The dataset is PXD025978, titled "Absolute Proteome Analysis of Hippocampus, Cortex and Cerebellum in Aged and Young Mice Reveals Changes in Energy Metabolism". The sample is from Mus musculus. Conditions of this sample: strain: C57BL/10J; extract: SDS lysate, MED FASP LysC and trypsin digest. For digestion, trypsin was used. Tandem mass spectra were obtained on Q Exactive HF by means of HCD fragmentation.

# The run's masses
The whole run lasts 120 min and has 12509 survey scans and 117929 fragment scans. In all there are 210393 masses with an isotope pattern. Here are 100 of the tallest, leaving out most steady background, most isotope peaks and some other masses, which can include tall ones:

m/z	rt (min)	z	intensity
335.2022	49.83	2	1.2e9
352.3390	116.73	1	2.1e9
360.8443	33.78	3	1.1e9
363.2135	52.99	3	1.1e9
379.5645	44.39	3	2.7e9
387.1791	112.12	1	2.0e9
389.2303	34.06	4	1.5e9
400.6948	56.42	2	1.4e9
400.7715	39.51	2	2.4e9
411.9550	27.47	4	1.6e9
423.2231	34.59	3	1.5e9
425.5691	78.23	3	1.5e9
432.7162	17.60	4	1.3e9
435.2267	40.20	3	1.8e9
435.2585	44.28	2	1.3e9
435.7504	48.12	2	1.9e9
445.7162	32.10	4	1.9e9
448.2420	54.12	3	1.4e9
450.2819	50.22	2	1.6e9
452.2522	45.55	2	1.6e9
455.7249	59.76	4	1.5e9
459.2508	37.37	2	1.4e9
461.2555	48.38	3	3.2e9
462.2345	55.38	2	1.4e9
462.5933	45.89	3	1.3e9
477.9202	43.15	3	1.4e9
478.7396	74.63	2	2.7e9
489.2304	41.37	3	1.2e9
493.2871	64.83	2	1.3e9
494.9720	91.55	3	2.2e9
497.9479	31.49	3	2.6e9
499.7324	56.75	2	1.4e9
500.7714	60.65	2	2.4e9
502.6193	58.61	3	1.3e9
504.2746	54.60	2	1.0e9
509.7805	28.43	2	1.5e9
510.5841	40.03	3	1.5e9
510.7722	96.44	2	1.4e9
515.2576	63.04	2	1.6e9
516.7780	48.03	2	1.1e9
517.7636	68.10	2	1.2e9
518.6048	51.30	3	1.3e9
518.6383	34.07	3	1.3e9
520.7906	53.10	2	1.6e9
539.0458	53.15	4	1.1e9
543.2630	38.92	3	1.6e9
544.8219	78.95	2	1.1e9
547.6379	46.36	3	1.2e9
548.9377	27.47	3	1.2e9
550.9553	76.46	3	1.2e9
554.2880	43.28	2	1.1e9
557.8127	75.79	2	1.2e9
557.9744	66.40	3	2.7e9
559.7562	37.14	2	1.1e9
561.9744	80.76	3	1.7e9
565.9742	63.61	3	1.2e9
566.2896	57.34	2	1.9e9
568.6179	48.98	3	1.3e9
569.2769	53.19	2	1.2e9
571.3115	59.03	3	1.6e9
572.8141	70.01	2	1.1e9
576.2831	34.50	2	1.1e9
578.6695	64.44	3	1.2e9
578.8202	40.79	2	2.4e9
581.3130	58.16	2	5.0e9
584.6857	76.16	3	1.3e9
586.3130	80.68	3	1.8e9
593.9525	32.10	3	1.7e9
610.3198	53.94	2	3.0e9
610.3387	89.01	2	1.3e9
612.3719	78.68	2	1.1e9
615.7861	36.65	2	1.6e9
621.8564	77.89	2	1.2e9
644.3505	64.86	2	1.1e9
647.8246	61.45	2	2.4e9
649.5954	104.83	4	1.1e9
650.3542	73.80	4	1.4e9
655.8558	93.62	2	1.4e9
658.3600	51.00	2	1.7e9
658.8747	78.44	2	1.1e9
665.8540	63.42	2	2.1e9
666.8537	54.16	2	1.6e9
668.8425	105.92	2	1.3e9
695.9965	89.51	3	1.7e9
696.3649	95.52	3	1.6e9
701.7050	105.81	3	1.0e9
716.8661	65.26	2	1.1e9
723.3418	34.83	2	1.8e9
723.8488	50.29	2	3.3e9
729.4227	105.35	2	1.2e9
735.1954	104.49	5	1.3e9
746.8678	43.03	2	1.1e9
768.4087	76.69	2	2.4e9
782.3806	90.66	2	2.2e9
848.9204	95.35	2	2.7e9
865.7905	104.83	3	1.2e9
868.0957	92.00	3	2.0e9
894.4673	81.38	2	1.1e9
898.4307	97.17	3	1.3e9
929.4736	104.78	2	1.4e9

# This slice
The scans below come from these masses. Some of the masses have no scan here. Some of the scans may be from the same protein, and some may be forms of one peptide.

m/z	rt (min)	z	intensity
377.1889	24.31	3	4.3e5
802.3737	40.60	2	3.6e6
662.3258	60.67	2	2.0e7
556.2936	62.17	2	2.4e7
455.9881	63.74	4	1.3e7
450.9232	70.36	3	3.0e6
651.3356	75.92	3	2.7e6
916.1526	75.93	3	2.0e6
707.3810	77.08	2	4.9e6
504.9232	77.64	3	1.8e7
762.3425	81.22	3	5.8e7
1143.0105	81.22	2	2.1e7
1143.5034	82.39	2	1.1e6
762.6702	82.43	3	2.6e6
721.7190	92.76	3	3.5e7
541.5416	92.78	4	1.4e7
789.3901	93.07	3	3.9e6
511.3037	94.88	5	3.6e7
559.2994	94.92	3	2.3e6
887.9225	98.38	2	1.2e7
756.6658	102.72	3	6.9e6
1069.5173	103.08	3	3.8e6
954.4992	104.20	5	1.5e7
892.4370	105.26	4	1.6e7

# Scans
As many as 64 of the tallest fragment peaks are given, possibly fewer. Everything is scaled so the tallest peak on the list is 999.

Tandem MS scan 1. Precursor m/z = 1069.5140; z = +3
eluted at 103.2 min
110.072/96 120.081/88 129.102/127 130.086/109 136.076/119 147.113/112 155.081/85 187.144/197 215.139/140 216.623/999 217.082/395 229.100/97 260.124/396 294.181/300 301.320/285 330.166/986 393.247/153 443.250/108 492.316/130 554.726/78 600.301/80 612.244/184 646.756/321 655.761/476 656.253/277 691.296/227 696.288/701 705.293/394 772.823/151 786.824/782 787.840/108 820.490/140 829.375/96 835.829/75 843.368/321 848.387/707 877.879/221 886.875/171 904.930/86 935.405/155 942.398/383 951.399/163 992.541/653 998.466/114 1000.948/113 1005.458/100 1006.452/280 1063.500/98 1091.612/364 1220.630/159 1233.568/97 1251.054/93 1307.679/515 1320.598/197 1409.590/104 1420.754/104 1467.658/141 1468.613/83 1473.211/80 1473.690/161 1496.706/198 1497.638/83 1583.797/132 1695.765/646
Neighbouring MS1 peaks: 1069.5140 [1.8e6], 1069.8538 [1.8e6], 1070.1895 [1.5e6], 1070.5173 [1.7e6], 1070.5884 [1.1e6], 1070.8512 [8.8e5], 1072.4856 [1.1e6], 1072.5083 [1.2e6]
Best candidate: LTPPVQEEMGHCDSVYLSEVGDTQVVVFK
Confidence: highly likely
Alternatives: -
Assignments: 147.113 [y1], 294.181 [y2], 393.247 [y3], 492.316 [y4], 820.490 [y7], 992.541 [y9], 1091.612 [y10], 1220.630 [y11], 1307.679 [y12], 1420.754 [y13], 1496.706 [y27²⁺], 215.139 [b2], 129.102 [y1-H2O], 130.086 [y1-NH3], 187.144 [a2], 1063.500 [parent-H2O³⁺], 330.166 [internal LSE], 110.072 [imm. H], 120.081 [imm. F], 136.076 [imm. Y]

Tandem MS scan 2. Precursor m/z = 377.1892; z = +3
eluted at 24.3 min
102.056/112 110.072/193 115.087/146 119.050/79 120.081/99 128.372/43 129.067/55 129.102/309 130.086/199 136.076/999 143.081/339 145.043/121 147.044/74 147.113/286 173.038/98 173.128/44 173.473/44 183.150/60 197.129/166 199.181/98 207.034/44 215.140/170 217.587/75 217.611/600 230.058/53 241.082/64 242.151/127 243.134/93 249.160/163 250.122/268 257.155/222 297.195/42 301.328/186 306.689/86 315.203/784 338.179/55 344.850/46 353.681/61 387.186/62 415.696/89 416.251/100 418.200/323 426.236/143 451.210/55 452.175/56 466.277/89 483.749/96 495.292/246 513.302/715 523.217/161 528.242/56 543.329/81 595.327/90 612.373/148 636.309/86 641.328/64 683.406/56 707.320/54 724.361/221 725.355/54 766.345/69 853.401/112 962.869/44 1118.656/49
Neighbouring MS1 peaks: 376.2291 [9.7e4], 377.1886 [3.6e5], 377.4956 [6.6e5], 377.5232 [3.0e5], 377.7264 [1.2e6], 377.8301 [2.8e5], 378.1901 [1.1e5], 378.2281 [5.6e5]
Best candidate: YLEEEYRK
Confidence: almost certain
Alternatives: -
Assignments: 147.113 [y1], 466.277 [y3], 595.327 [y4], 724.361 [y5], 853.401 [y6], 483.749 [y7²⁺], 129.102 [y1-H2O], 130.086 [y1-NH3], 353.681 [y5-H2O²⁺], 418.200 [y6-H2O²⁺], 249.160 [a2], 102.056 [imm. E], 136.076 [imm. Y]

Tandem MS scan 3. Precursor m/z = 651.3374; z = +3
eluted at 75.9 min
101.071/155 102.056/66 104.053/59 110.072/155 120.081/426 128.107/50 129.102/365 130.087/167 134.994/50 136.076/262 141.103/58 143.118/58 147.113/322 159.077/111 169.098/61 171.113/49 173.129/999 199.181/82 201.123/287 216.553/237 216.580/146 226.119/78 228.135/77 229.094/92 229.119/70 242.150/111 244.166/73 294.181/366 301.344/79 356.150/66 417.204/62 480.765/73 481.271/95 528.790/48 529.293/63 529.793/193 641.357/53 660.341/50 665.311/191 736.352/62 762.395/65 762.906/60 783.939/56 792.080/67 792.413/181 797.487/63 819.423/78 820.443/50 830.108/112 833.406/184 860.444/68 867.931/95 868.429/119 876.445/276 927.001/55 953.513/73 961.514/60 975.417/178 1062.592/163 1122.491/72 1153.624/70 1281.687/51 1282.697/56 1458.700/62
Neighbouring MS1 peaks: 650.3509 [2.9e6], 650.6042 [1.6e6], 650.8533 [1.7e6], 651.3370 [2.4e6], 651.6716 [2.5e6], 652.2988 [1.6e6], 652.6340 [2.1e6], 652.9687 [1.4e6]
Best candidate: TVNNNQQSLFQRLDFK
Confidence: almost certain
Alternatives: -
Assignments: 147.113 [y1], 294.181 [y2], 953.513 [y7], 1153.624 [y9], 1281.687 [y10], 641.357 [y10²⁺], 762.395 [y12²⁺], 819.423 [y13²⁺], 876.445 [y14²⁺], 201.123 [b2], 129.102 [y1-H2O], 130.087 [y1-NH3], 867.931 [y14-NH3²⁺], 173.129 [a2], 101.071 [imm. Q], 120.081 [imm. F], 868.429 [y14-NH3²⁺ isotope], 1282.697 [y10 isotope]

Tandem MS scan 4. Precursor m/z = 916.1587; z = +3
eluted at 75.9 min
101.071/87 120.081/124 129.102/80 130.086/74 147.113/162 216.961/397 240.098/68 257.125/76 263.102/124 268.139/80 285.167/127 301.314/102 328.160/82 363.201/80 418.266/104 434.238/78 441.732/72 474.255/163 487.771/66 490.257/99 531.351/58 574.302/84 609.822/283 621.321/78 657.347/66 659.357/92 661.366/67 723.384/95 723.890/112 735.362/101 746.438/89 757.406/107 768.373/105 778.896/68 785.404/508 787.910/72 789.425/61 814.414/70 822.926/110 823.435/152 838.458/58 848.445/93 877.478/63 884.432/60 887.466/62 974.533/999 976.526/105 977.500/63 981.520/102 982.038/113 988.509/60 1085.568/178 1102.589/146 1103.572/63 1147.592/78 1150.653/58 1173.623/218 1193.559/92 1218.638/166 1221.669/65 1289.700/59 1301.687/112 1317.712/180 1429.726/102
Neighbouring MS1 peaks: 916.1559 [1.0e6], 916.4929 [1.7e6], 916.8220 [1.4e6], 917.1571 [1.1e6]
Best candidate: QRPFQQPPPAAVQQAQPMSQITGLK
Confidence: highly likely
Alternatives: -
Assignments: 147.113 [y1], 418.266 [y4], 531.351 [y5], 746.438 [y7], 877.478 [y8], 974.533 [y9], 487.771 [y9²⁺], 1102.589 [y10], 1173.623 [y11], 1301.687 [y12], 981.520 [y19²⁺], 285.167 [b2], 657.347 [b5], 785.404 [b6], 441.732 [b7²⁺], 490.257 [b8²⁺], 1147.592 [b10], 574.302 [b10²⁺], 1218.638 [b11], 609.822 [b11²⁺], 1317.712 [b12], 659.357 [b12²⁺], 723.384 [b13²⁺], 822.926 [b15²⁺], 129.102 [y1-H2O], 130.086 [y1-NH3], 1085.568 [y10-NH3], 268.139 [b2-NH3], 768.373 [b6-NH3], 778.896 [b14-NH3²⁺], 814.414 [b15-NH3²⁺], 101.071 [a1], 757.406 [a6], 1289.700 [a12], 257.125 [internal QQ], 328.160 [internal QQA], 363.201 [internal PPPA], 434.238 [internal PPPAA], 120.081 [imm. F], 723.890 [b13²⁺ isotope], 823.435 [b15²⁺ isotope]

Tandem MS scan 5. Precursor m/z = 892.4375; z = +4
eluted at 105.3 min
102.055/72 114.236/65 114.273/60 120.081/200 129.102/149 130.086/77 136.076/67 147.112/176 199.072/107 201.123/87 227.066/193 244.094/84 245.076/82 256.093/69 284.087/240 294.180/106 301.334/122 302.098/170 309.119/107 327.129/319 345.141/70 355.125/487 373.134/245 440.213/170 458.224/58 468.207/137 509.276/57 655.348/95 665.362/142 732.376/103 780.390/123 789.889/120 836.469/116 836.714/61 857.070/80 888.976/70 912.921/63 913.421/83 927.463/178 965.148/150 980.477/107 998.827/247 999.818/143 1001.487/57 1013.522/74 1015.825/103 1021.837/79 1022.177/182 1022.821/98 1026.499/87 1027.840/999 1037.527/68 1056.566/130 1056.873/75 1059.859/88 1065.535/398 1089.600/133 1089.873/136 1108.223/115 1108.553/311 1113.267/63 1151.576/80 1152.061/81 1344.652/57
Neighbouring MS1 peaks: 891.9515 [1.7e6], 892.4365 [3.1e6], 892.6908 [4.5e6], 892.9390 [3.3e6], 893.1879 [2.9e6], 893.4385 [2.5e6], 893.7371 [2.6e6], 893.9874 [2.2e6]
Best candidate: EDGAISTIVLRGSTDNLMDDIERAVDDGVNTFK
Confidence: almost certain
Alternatives: -
Assignments: 147.112 [y1], 294.180 [y2], 509.276 [y4], 665.362 [y6], 780.390 [y7], 732.376 [y13²⁺], 789.889 [y14²⁺], 912.921 [y16²⁺], 927.463 [y25³⁺], 965.148 [y26³⁺], 998.827 [y27³⁺], 1027.840 [y28³⁺], 1108.223 [y31³⁺], 245.076 [b2], 302.098 [b3], 373.134 [b4], 129.102 [y1-H2O], 130.086 [y1-NH3], 227.066 [b2-H2O], 284.087 [b3-H2O], 355.125 [b4-H2O], 468.207 [b5-H2O], 102.055 [a1], 345.141 [a4], 201.123 [internal IS], 244.094 [internal DGA], 120.081 [imm. F], 913.421 [y16²⁺ isotope], 1108.553 [y31³⁺ isotope]

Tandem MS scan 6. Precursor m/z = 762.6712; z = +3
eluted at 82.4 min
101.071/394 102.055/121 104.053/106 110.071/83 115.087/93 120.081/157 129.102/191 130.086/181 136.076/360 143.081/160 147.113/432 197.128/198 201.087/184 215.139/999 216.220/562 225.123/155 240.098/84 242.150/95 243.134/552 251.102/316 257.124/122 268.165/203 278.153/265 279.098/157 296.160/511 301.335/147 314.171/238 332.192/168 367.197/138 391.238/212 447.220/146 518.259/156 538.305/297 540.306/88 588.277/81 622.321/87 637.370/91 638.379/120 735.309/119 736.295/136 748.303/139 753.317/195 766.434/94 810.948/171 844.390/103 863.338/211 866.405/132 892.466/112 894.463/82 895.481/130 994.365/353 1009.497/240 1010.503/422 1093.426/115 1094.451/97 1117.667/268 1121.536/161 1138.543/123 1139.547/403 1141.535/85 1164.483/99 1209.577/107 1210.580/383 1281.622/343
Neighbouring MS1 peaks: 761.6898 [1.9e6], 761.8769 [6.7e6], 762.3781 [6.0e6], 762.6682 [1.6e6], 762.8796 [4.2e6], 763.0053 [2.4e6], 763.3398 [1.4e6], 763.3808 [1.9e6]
Best candidate: QFYDQALQQAVMDDDAN(deam)NAK
Confidence: highly likely
Alternatives: -
Assignments: 147.113 [y1], 332.192 [y3], 447.220 [y4], 518.259 [y5], 748.303 [y7], 863.338 [y8], 994.365 [y9], 1164.483 [y11], 753.317 [b6], 866.405 [b7], 129.102 [y1-H2O], 130.086 [y1-NH3], 735.309 [b6-H2O], 736.295 [b6-NH3], 101.071 [a1], 104.053 [imm. M], 120.081 [imm. F], 136.076 [imm. Y]

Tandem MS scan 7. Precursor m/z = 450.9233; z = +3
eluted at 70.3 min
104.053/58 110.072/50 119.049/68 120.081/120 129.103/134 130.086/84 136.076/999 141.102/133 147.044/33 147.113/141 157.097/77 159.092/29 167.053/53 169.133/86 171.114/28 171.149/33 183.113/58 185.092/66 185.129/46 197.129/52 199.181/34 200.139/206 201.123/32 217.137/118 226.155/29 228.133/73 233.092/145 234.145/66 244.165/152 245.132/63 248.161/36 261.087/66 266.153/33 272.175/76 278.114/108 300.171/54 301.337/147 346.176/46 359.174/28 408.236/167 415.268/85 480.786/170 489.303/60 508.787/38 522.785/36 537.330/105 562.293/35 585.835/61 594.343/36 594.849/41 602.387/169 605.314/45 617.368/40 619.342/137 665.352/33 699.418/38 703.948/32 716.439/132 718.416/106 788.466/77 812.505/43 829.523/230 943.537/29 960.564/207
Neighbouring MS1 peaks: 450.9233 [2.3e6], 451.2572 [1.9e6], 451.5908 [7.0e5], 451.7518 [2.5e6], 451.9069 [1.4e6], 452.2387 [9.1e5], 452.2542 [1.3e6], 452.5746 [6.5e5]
Best candidate: YNIMLVRLNSK
Confidence: almost certain
Alternatives: -
Assignments: 147.113 [y1], 234.145 [y2], 617.368 [y5], 716.439 [y6], 829.523 [y7], 415.268 [y7²⁺], 960.564 [y8], 480.786 [y8²⁺], 537.330 [y9²⁺], 594.343 [y10²⁺], 278.114 [b2], 129.103 [y1-H2O], 130.086 [y1-NH3], 699.418 [y6-NH3], 812.505 [y7-NH3], 943.537 [y8-NH3], 585.835 [y10-NH3²⁺], 261.087 [b2-NH3], 200.139 [internal NI-CO], 217.137 [internal IM-CO], 228.133 [internal NI], 245.132 [internal IM], 359.174 [internal NIM], 104.053 [imm. M], 136.076 [imm. Y], 594.849 [y10²⁺ isotope]

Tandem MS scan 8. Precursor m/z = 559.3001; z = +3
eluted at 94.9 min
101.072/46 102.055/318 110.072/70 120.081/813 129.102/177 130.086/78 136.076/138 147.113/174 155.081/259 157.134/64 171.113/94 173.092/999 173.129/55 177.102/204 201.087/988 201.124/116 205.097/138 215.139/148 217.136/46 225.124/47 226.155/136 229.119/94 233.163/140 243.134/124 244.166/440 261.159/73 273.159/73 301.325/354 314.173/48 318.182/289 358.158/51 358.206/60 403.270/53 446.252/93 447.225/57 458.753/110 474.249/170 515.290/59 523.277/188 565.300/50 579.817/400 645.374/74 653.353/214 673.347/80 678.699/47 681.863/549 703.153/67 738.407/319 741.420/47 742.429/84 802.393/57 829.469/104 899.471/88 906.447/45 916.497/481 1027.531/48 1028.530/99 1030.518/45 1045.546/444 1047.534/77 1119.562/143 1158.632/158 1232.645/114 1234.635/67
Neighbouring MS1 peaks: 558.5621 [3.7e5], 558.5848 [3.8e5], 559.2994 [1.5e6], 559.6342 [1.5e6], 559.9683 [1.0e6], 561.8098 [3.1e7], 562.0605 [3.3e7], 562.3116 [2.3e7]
Best candidate: AELGFLESCLRVNPK
Confidence: almost certain
Alternatives: -
Assignments: 147.113 [y1], 244.166 [y2], 358.206 [y3], 829.469 [y7], 916.497 [y8], 458.753 [y8²⁺], 1045.546 [y9], 523.277 [y9²⁺], 1158.632 [y10], 579.817 [y10²⁺], 653.353 [y11²⁺], 681.863 [y12²⁺], 738.407 [y13²⁺], 201.087 [b2], 314.173 [b3], 129.102 [y1-H2O], 130.086 [y1-NH3], 226.155 [y2-H2O], 899.471 [y8-NH3], 1027.531 [y9-H2O], 673.347 [y12-NH3²⁺], 173.092 [a2], 171.113 [internal LG], 177.102 [internal GF-CO], 205.097 [internal GF], 215.139 [internal EL-CO], 225.124 [internal EL-H2O], 233.163 [internal FL-CO], 243.134 [internal EL], 261.159 [internal FL], 318.182 [internal LGF], 447.225 [internal ELGF], 102.055 [imm. E], 120.081 [imm. F]

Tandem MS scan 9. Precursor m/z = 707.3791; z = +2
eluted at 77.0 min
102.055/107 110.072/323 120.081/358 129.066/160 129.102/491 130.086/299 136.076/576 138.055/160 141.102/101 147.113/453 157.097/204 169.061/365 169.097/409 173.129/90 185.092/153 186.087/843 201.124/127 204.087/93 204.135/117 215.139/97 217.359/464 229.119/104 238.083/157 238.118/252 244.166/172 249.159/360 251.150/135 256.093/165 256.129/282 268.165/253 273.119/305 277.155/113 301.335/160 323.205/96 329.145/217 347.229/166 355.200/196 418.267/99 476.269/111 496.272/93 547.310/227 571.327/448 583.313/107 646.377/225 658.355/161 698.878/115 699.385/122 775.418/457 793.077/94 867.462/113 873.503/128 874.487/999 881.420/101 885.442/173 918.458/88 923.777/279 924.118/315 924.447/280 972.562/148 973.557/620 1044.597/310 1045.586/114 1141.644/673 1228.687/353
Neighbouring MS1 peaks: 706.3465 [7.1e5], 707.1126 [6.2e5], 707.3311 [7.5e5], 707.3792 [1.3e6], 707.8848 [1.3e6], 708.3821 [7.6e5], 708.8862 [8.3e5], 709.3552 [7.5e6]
Best candidate: GQSPAVVEVAESLK
Confidence: highly likely
Alternatives: -
Assignments: 147.113 [y1], 347.229 [y3], 476.269 [y4], 547.310 [y5], 646.377 [y6], 775.418 [y7], 874.487 [y8], 973.557 [y9], 1044.597 [y10], 1141.644 [y11], 571.327 [y11²⁺], 1228.687 [y12], 186.087 [b2], 273.119 [b3], 867.462 [b9], 129.102 [y1-H2O], 130.086 [y1-NH3], 169.061 [b2-NH3], 256.093 [b3-NH3], 141.102 [internal PA-CO], 157.097 [internal SP-CO], 169.097 [internal PA], 173.129 [internal SL-CO], 185.092 [internal SP], 201.124 [internal SL], 229.119 [internal VE], 238.118 [internal SPA-H2O], 256.129 [internal SPA], 268.165 [internal PAV], 355.200 [internal SPAV], 102.055 [imm. E]

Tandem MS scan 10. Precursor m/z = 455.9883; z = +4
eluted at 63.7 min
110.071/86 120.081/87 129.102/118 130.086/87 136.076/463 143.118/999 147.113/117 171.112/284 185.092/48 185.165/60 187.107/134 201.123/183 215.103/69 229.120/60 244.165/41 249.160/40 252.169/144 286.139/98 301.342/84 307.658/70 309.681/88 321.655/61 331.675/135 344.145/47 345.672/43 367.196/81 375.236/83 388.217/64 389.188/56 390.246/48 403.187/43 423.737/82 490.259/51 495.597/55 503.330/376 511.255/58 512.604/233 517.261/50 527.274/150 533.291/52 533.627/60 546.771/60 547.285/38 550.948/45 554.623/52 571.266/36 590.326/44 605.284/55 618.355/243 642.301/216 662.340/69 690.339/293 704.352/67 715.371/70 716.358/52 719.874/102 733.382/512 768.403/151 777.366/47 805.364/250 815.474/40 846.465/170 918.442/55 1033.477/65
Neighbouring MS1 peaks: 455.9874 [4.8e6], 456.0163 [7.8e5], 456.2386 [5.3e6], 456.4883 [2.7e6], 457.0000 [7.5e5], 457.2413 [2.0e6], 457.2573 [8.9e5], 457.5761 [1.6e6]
Best candidate: AVDPMRAAYLDDLRSK
Confidence: almost certain
Alternatives: -
Assignments: 147.113 [y1], 390.246 [y3], 503.330 [y4], 252.169 [y4²⁺], 618.355 [y5], 309.681 [y5²⁺], 733.382 [y6], 367.196 [y6²⁺], 846.465 [y7], 423.737 [y7²⁺], 719.874 [y12²⁺], 768.403 [y13²⁺], 512.604 [y13³⁺], 550.948 [y14³⁺], 171.112 [b2], 286.139 [b3], 129.102 [y1-H2O], 130.086 [y1-NH3], 715.371 [y6-H2O], 143.118 [a2], 187.107 [internal VD-CO], 201.123 [internal LD-CO], 215.103 [internal VD], 229.120 [internal LD], 344.145 [internal LDD], 527.274 [internal PMRAA], 690.339 [internal PMRAAY], 136.076 [imm. Y]

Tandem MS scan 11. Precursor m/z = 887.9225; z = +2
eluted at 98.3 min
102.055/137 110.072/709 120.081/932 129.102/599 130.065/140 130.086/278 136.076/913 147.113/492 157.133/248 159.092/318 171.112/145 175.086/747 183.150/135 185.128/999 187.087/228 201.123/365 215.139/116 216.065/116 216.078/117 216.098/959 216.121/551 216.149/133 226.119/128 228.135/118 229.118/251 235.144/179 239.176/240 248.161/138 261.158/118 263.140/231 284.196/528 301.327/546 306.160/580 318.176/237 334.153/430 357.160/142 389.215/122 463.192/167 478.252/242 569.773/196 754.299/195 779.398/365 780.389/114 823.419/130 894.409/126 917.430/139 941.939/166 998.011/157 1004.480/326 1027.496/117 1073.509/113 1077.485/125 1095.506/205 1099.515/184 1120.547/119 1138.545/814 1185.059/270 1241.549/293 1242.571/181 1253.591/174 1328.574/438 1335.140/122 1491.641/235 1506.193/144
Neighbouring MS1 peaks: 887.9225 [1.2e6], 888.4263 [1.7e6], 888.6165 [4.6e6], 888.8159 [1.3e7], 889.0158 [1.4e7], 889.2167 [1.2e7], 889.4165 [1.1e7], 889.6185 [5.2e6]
Best candidate: IAVYSCPFDGMITETK
Confidence: almost certain
Alternatives: -
Assignments: 147.113 [y1], 248.161 [y2], 478.252 [y4], 779.398 [y7], 894.409 [y8], 1138.545 [y10], 569.773 [y10²⁺], 1241.549 [y11], 1328.574 [y12], 1491.641 [y13], 185.128 [b2], 284.196 [b3], 129.102 [y1-H2O], 130.086 [y1-NH3], 1120.547 [y10-H2O], 157.133 [a2], 102.055 [imm. E], 120.081 [imm. F], 136.076 [imm. Y]

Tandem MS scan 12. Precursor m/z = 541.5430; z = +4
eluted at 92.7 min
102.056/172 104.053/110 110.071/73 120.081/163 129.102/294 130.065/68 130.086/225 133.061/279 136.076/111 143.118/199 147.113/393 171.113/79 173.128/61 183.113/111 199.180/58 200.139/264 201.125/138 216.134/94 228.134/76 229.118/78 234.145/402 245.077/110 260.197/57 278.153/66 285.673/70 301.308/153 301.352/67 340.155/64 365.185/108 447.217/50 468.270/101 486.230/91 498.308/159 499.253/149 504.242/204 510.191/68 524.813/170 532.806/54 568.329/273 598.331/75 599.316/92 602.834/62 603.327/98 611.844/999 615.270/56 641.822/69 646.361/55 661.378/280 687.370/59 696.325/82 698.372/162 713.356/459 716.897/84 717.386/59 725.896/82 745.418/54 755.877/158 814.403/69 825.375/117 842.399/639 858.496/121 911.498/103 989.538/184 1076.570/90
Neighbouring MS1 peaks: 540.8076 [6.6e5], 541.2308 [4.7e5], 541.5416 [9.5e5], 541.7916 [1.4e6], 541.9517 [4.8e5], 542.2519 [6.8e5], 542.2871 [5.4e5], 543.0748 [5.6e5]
Best candidate: NLRDVDEVSSLLRTSIMSK
Confidence: almost certain
Alternatives: -
Assignments: 147.113 [y1], 234.145 [y2], 365.185 [y3], 468.270 [y8²⁺], 524.813 [y9²⁺], 568.329 [y10²⁺], 611.844 [y11²⁺], 661.378 [y12²⁺], 725.896 [y13²⁺], 228.134 [b2], 598.331 [b5], 713.356 [b6], 842.399 [b7], 129.102 [y1-H2O], 130.086 [y1-NH3], 216.134 [y2-H2O], 602.834 [y11-H2O²⁺], 603.327 [y11-NH3²⁺], 716.897 [y13-H2O²⁺], 717.386 [y13-NH3²⁺], 696.325 [b6-NH3], 825.375 [b7-NH3], 200.139 [a2], 814.403 [a7], 173.128 [internal SL-CO], 183.113 [internal SL-H2O], 201.125 [internal SL], 229.118 [internal EV], 245.077 [internal DE], 486.230 [internal RDVD], 102.056 [imm. E], 104.053 [imm. M]

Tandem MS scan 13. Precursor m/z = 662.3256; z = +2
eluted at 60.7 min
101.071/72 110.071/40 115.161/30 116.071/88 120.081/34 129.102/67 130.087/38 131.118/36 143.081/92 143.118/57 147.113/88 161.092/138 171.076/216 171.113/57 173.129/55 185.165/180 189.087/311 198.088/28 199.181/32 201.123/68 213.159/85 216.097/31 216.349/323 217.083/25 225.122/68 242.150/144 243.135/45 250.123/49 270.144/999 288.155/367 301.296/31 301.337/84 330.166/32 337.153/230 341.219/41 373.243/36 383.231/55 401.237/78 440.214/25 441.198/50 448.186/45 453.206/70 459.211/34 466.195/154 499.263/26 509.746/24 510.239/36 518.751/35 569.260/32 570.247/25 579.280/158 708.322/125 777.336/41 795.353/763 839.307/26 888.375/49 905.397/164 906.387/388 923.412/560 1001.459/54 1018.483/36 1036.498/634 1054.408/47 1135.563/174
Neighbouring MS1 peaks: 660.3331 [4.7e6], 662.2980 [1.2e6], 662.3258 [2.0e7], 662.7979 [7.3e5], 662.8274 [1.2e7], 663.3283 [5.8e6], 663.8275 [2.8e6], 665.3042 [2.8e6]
Best candidate: STVLQSELESCK
Confidence: almost certain
Alternatives: -
Assignments: 147.113 [y1], 250.123 [y2], 337.153 [y3], 466.195 [y4], 579.280 [y5], 708.322 [y6], 795.353 [y7], 923.412 [y8], 1036.498 [y9], 518.751 [y9²⁺], 1135.563 [y10], 189.087 [b2], 288.155 [b3], 401.237 [b4], 129.102 [y1-H2O], 130.087 [y1-NH3], 448.186 [y4-H2O], 777.336 [y7-H2O], 905.397 [y8-H2O], 906.387 [y8-NH3], 453.206 [y8-H2O²⁺], 1018.483 [y9-H2O], 509.746 [y9-H2O²⁺], 510.239 [y9-NH3²⁺], 171.076 [b2-H2O], 270.144 [b3-H2O], 383.231 [b4-H2O], 161.092 [a2], 373.243 [a4], 173.129 [internal TV-CO], 185.165 [internal VL-CO], 198.088 [internal QS-H2O], 201.123 [internal TV], 213.159 [internal VL], 216.097 [internal QS], 217.083 [internal SE], 225.122 [internal EL-H2O], 242.150 [internal LQ], 243.135 [internal EL], 330.166 [internal SEL], 341.219 [internal VLQ], 101.071 [imm. Q]

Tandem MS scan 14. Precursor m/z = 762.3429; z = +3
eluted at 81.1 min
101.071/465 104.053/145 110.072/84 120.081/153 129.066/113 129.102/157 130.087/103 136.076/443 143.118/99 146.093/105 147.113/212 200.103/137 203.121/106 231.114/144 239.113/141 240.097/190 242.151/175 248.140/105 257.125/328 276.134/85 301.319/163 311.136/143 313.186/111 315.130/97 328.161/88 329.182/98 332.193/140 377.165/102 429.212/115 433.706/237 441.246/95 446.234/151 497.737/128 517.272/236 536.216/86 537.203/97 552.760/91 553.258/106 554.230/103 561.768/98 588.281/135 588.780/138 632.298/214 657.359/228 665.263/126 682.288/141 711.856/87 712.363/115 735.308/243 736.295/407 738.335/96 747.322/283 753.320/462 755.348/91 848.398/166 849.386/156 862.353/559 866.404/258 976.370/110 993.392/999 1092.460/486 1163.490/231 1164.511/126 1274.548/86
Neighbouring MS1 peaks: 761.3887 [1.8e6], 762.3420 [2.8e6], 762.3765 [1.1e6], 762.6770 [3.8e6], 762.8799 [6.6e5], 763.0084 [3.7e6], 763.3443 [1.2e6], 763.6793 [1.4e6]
Compared with scan 6, the neutral mass is about 0.98 Da lighter. Shared peaks include scan 6's b6, b7, y1 and y3. Moved by the same mass: scan 6's y4 to 446.234, y5 to 517.272, y7 to 747.322, y8 to 862.353, y9 to 993.392.
Best candidate: QFYDQALQQAVMDDDANNAK
Confidence: almost certain
Alternatives: -
Assignments: 147.113 [y1], 332.193 [y3], 446.234 [y4], 517.272 [y5], 632.298 [y6], 747.322 [y7], 862.353 [y8], 993.392 [y9], 1092.460 [y10], 1163.490 [y11], 276.134 [b2], 554.230 [b4], 682.288 [b5], 753.320 [b6], 866.404 [b7], 129.102 [y1-H2O], 130.087 [y1-NH3], 429.212 [y4-NH3], 976.370 [y9-NH3], 536.216 [b4-H2O], 537.203 [b4-NH3], 665.263 [b5-NH3], 735.308 [b6-H2O], 736.295 [b6-NH3], 848.398 [b7-H2O], 849.386 [b7-NH3], 101.071 [a1], 248.140 [a2], 200.103 [internal QA], 203.121 [internal VM-CO], 231.114 [internal VM], 242.151 [internal LQ], 257.125 [internal QQ], 311.136 [internal FY], 313.186 [internal QAL], 315.130 [internal DQA], 328.161 [internal QQA], 441.246 [internal QALQ], 104.053 [imm. M], 120.081 [imm. F], 136.076 [imm. Y]

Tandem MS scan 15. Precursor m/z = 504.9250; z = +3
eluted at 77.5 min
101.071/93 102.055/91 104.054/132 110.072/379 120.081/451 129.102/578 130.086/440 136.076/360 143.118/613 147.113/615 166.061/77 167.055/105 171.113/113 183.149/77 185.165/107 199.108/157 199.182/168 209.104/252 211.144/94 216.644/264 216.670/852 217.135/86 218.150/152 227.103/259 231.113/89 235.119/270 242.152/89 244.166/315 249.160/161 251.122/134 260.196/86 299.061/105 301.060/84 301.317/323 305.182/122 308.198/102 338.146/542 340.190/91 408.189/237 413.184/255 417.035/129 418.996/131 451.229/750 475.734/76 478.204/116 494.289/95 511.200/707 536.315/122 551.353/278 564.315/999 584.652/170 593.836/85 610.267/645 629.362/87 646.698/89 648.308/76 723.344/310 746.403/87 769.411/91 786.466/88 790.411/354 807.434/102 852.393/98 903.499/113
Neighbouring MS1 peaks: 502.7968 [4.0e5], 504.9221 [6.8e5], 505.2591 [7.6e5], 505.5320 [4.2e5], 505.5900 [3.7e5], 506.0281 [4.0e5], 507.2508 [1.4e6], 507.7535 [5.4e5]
Best candidate: AHEILPELVCCSAK
Confidence: almost certain
Alternatives: -
Assignments: 147.113 [y1], 218.150 [y2], 305.182 [y3], 408.189 [y4], 511.200 [y5], 610.267 [y6], 723.344 [y7], 852.393 [y8], 209.104 [b2], 338.146 [b3], 451.229 [b4], 564.315 [b5], 790.411 [b7], 903.499 [b8], 648.308 [b12²⁺], 129.102 [y1-H2O], 130.086 [y1-NH3], 536.315 [a5], 183.149 [internal LP-CO], 199.108 [internal PE-CO], 211.144 [internal LP], 227.103 [internal PE], 102.055 [imm. E], 110.072 [imm. H]

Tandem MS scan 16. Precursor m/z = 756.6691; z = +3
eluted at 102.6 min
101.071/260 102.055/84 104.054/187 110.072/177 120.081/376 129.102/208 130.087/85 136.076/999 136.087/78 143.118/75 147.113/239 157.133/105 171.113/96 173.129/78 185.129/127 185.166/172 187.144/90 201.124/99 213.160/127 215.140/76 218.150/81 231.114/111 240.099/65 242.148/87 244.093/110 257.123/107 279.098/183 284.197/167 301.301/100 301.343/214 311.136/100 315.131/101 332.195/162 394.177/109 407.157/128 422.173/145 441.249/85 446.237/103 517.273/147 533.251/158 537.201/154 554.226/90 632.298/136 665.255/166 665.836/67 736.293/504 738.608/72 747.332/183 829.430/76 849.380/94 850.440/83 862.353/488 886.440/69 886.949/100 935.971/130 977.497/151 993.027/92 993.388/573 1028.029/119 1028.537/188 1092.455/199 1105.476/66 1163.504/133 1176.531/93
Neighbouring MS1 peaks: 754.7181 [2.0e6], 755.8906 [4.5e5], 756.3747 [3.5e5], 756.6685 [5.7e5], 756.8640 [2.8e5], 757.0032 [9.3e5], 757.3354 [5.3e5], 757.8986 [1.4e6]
Against scan 14, this peptide measures about 17.02 Da lighter. The peaks in common include that scan's y4, y5, y6, y7, y8, y9, y10 and y11. Shifted by that mass: scan 14's b4 to 537.201, b5 to 665.255, b6 to 736.293, b7 to 849.380.
Best candidate: (pyro)-QFYDQALQQAVMDDDANNAK
Confidence: almost certain
Alternatives: -
Assignments: 147.113 [y1], 218.150 [y2], 332.195 [y3], 446.237 [y4], 517.273 [y5], 632.298 [y6], 747.332 [y7], 862.353 [y8], 993.388 [y9], 1092.455 [y10], 1163.504 [y11], 422.173 [b3], 537.201 [b4], 665.255 [b5], 736.293 [b6], 849.380 [b7], 1105.476 [b9], 1176.531 [b10], 129.102 [y1-H2O], 130.087 [y1-NH3], 201.124 [y2-NH3], 231.114 [a2], 394.177 [a3], 143.118 [internal AV-CO], 157.133 [internal AL-CO], 171.113 [internal AV], 185.129 [internal AL], 242.148 [internal LQ], 244.093 [internal DQ], 257.123 [internal QQ], 279.098 [internal YD], 315.131 [internal DQA], 407.157 [internal YDQ], 441.249 [internal QALQ], 554.226 [internal FYDQ], 101.071 [imm. Q], 104.054 [imm. M], 120.081 [imm. F], 136.076 [imm. Y]

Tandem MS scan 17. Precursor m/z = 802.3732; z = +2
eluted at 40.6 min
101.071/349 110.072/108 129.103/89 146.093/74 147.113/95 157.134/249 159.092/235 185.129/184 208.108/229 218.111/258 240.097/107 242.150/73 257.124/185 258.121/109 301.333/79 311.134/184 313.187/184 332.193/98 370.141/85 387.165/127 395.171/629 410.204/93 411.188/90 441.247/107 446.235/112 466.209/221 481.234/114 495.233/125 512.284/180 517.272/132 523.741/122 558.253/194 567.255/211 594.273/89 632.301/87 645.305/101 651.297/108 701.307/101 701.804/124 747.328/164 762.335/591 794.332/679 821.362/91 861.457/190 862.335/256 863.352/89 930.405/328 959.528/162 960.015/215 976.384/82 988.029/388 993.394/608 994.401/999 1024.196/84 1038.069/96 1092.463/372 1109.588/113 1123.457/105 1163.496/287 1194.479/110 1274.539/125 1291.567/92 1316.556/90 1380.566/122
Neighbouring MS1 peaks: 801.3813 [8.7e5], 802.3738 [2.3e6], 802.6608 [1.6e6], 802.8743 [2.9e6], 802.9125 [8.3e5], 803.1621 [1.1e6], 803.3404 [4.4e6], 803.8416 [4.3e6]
Relative to scan 14, this peptide measures about 681.28 Da lighter. Recurring here: scan 14's y3, y4, y5, y6, y7, y9, y10 and y11. Moved by the same mass: scan 14's b7 to 185.129 (b2 here).
Best candidate: ALQQAVMDDDANNAK
Confidence: almost certain
Alternatives: -
Assignments: 147.113 [y1], 332.193 [y3], 446.235 [y4], 517.272 [y5], 632.301 [y6], 747.328 [y7], 993.394 [y9], 1092.463 [y10], 1163.496 [y11], 1291.567 [y12], 185.129 [b2], 313.187 [b3], 441.247 [b4], 512.284 [b5], 129.103 [y1-H2O], 1274.539 [y12-NH3], 701.307 [y13-H2O²⁺], 701.804 [y13-NH3²⁺], 157.134 [a2], 101.071 [imm. Q]

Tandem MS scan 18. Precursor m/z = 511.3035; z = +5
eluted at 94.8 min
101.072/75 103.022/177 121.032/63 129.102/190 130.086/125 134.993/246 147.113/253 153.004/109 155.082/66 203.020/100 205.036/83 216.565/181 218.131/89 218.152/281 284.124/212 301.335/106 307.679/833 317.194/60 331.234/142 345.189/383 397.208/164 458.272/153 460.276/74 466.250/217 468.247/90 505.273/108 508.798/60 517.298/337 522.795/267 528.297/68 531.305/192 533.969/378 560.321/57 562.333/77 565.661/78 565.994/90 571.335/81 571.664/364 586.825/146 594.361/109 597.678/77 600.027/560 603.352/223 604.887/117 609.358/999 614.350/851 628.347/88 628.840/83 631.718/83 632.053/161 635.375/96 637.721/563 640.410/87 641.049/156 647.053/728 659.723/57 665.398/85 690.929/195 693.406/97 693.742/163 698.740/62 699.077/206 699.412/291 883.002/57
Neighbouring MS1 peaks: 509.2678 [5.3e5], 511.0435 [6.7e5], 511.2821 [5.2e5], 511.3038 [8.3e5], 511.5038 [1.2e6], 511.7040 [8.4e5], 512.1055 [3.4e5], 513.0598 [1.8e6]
Best candidate: unidentified

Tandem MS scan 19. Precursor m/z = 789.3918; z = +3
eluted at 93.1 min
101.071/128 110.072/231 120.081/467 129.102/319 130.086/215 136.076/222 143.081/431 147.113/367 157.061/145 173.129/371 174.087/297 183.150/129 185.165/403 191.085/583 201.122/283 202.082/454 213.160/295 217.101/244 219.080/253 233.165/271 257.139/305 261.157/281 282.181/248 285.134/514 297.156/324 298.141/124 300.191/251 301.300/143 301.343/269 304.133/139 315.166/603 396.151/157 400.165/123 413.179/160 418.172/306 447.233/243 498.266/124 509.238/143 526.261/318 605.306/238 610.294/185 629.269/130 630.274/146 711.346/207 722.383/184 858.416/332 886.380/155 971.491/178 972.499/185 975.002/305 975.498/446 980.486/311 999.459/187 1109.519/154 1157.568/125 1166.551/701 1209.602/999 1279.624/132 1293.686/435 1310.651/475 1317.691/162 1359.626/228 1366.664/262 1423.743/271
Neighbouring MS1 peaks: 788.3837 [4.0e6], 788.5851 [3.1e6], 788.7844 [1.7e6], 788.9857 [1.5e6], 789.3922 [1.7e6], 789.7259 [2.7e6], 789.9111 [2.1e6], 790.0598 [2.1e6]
Best candidate: NSLCPSGGNILTPLLQQDCHQK
Confidence: highly likely
Alternatives: -
Assignments: 147.113 [y1], 630.274 [y5], 886.380 [y7], 999.459 [y8], 1209.602 [y10], 605.306 [y10²⁺], 1310.651 [y11], 1423.743 [y12], 975.002 [y18²⁺], 202.082 [b2], 315.166 [b3], 418.172 [b4], 1157.568 [b12], 129.102 [y1-H2O], 130.086 [y1-NH3], 297.156 [b3-H2O], 298.141 [b3-NH3], 400.165 [b4-H2O], 174.087 [a2], 304.133 [internal SLC], 413.179 [internal PSGGN], 526.261 [internal PSGGNI], 101.071 [imm. Q], 110.072 [imm. H], 975.498 [y18²⁺ isotope]

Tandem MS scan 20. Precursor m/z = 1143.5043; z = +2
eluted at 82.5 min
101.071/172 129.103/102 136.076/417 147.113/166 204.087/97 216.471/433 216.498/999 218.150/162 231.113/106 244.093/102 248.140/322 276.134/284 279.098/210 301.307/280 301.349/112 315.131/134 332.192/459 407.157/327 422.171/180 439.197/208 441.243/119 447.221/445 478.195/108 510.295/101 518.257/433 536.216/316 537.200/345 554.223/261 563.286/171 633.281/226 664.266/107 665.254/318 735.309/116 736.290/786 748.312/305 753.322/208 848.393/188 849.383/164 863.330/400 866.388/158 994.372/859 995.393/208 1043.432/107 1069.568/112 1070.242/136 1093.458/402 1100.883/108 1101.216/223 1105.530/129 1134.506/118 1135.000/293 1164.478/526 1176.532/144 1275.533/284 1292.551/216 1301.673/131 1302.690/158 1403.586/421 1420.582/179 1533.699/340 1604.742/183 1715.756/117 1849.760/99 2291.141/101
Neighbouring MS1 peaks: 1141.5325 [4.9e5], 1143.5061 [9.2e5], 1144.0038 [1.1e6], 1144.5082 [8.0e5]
The same neutral mass as scan 6, in a different charge state and at about the same time. The peaks in common include that scan's y1, y3, y4, y5, y7, y8, y9 and y11.
Best candidate: QFYDQALQQAVMDDDAN(deam)NAK
Confidence: highly likely
Alternatives: -
Assignments: 147.113 [y1], 218.150 [y2], 332.192 [y3], 447.221 [y4], 518.257 [y5], 633.281 [y6], 748.312 [y7], 863.330 [y8], 994.372 [y9], 1093.458 [y10], 1164.478 [y11], 1292.551 [y12], 1420.582 [y13], 1533.699 [y14], 1604.742 [y15], 276.134 [b2], 439.197 [b3], 554.223 [b4], 753.322 [b6], 866.388 [b7], 129.103 [y1-H2O], 1275.533 [y12-NH3], 1403.586 [y13-NH3], 1715.756 [y16-NH3], 422.171 [b3-NH3], 536.216 [b4-H2O], 537.200 [b4-NH3], 664.266 [b5-H2O], 665.254 [b5-NH3], 735.309 [b6-H2O], 736.290 [b6-NH3], 848.393 [b7-H2O], 849.383 [b7-NH3], 1176.532 [b10-NH3], 101.071 [a1], 248.140 [a2], 1134.506 [parent-H2O²⁺], 1135.000 [parent-NH3²⁺], 244.093 [internal DQ], 279.098 [internal YD], 315.131 [internal DQA], 407.157 [internal YDQ], 441.243 [internal QALQ], 478.195 [internal YDQA], 136.076 [imm. Y]

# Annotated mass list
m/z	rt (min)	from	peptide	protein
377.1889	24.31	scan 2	YLEEEYRK	Lyst
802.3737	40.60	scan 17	ALQQAVMDDDANNAK	Cd81
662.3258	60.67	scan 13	STVLQSELESCK	Rabggta
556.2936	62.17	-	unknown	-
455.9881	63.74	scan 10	AVDPMRAAYLDDLRSK	Rabggta
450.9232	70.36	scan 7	YNIMLVRLNSK	Cct8
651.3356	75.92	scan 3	TVNNNQQSLFQRLDFK	Lyst
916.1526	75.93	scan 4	QRPFQQPPPAAVQQAQPMSQITGLK	Pde4a
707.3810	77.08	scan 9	GQSPAVVEVAESLK	Pde4a
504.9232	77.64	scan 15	AHEILPELVCCSAK	Cct8
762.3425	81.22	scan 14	QFYDQALQQAVMDDDANNAK	Cd81
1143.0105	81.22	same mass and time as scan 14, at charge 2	QFYDQALQQAVMDDDANNAK	Cd81
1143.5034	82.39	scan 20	QFYDQALQQAVMDDDAN(deam)NAK	Cd81
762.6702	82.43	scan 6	QFYDQALQQAVMDDDAN(deam)NAK	Cd81
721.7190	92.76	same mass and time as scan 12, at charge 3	NLRDVDEVSSLLRTSIMSK	Cct8
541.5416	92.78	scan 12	NLRDVDEVSSLLRTSIMSK	Cct8
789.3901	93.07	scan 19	NSLCPSGGNILTPLLQQDCHQK	Cd81
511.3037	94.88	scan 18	unknown	-
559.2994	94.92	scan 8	AELGFLESCLRVNPK	Rabggta
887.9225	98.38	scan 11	IAVYSCPFDGMITETK	Cct8
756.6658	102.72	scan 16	(pyro)-QFYDQALQQAVMDDDANNAK	Cd81
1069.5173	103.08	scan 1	LTPPVQEEMGHCDSVYLSEVGDTQVVVFK	Cct8
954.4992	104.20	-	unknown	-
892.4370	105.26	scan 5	EDGAISTIVLRGSTDNLMDDIERAVDDGVNTFK	Cct8

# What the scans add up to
- Scans 1, 5, 7, 11, 12 and 15: 6 peptides of T-complex protein 1 subunit theta (Cct8, P42932). These scans cover residues 139-171, 239-254, 308-318, 336-364 and 368-400 of its 548 residues.
- Scans 2 and 3: 2 peptides of Lysosomal-trafficking regulator (Lyst, P97412). These scans cover residues 2851-2866 and 3197-3204 of its 3788 residues.
- Scans 4 and 9: 2 peptides of 3',5'-cyclic-AMP phosphodiesterase 4A (Pde4a, O89084). These scans cover residues 302-326 and 738-751 of its 844 residues.
- Scans 6, 14, 16, 17, 19 and 20: 3 peptides of CD81 antigen (Cd81, P35762). These scans cover residues 125-144 and 172-193 of its 236 residues.
- Scans 8, 10 and 13: 3 peptides of Geranylgeranyl transferase type-2 subunit alpha (Rabggta, Q9JHK4). These scans cover residues 91-105, 361-372 and 413-428 of its 567 residues.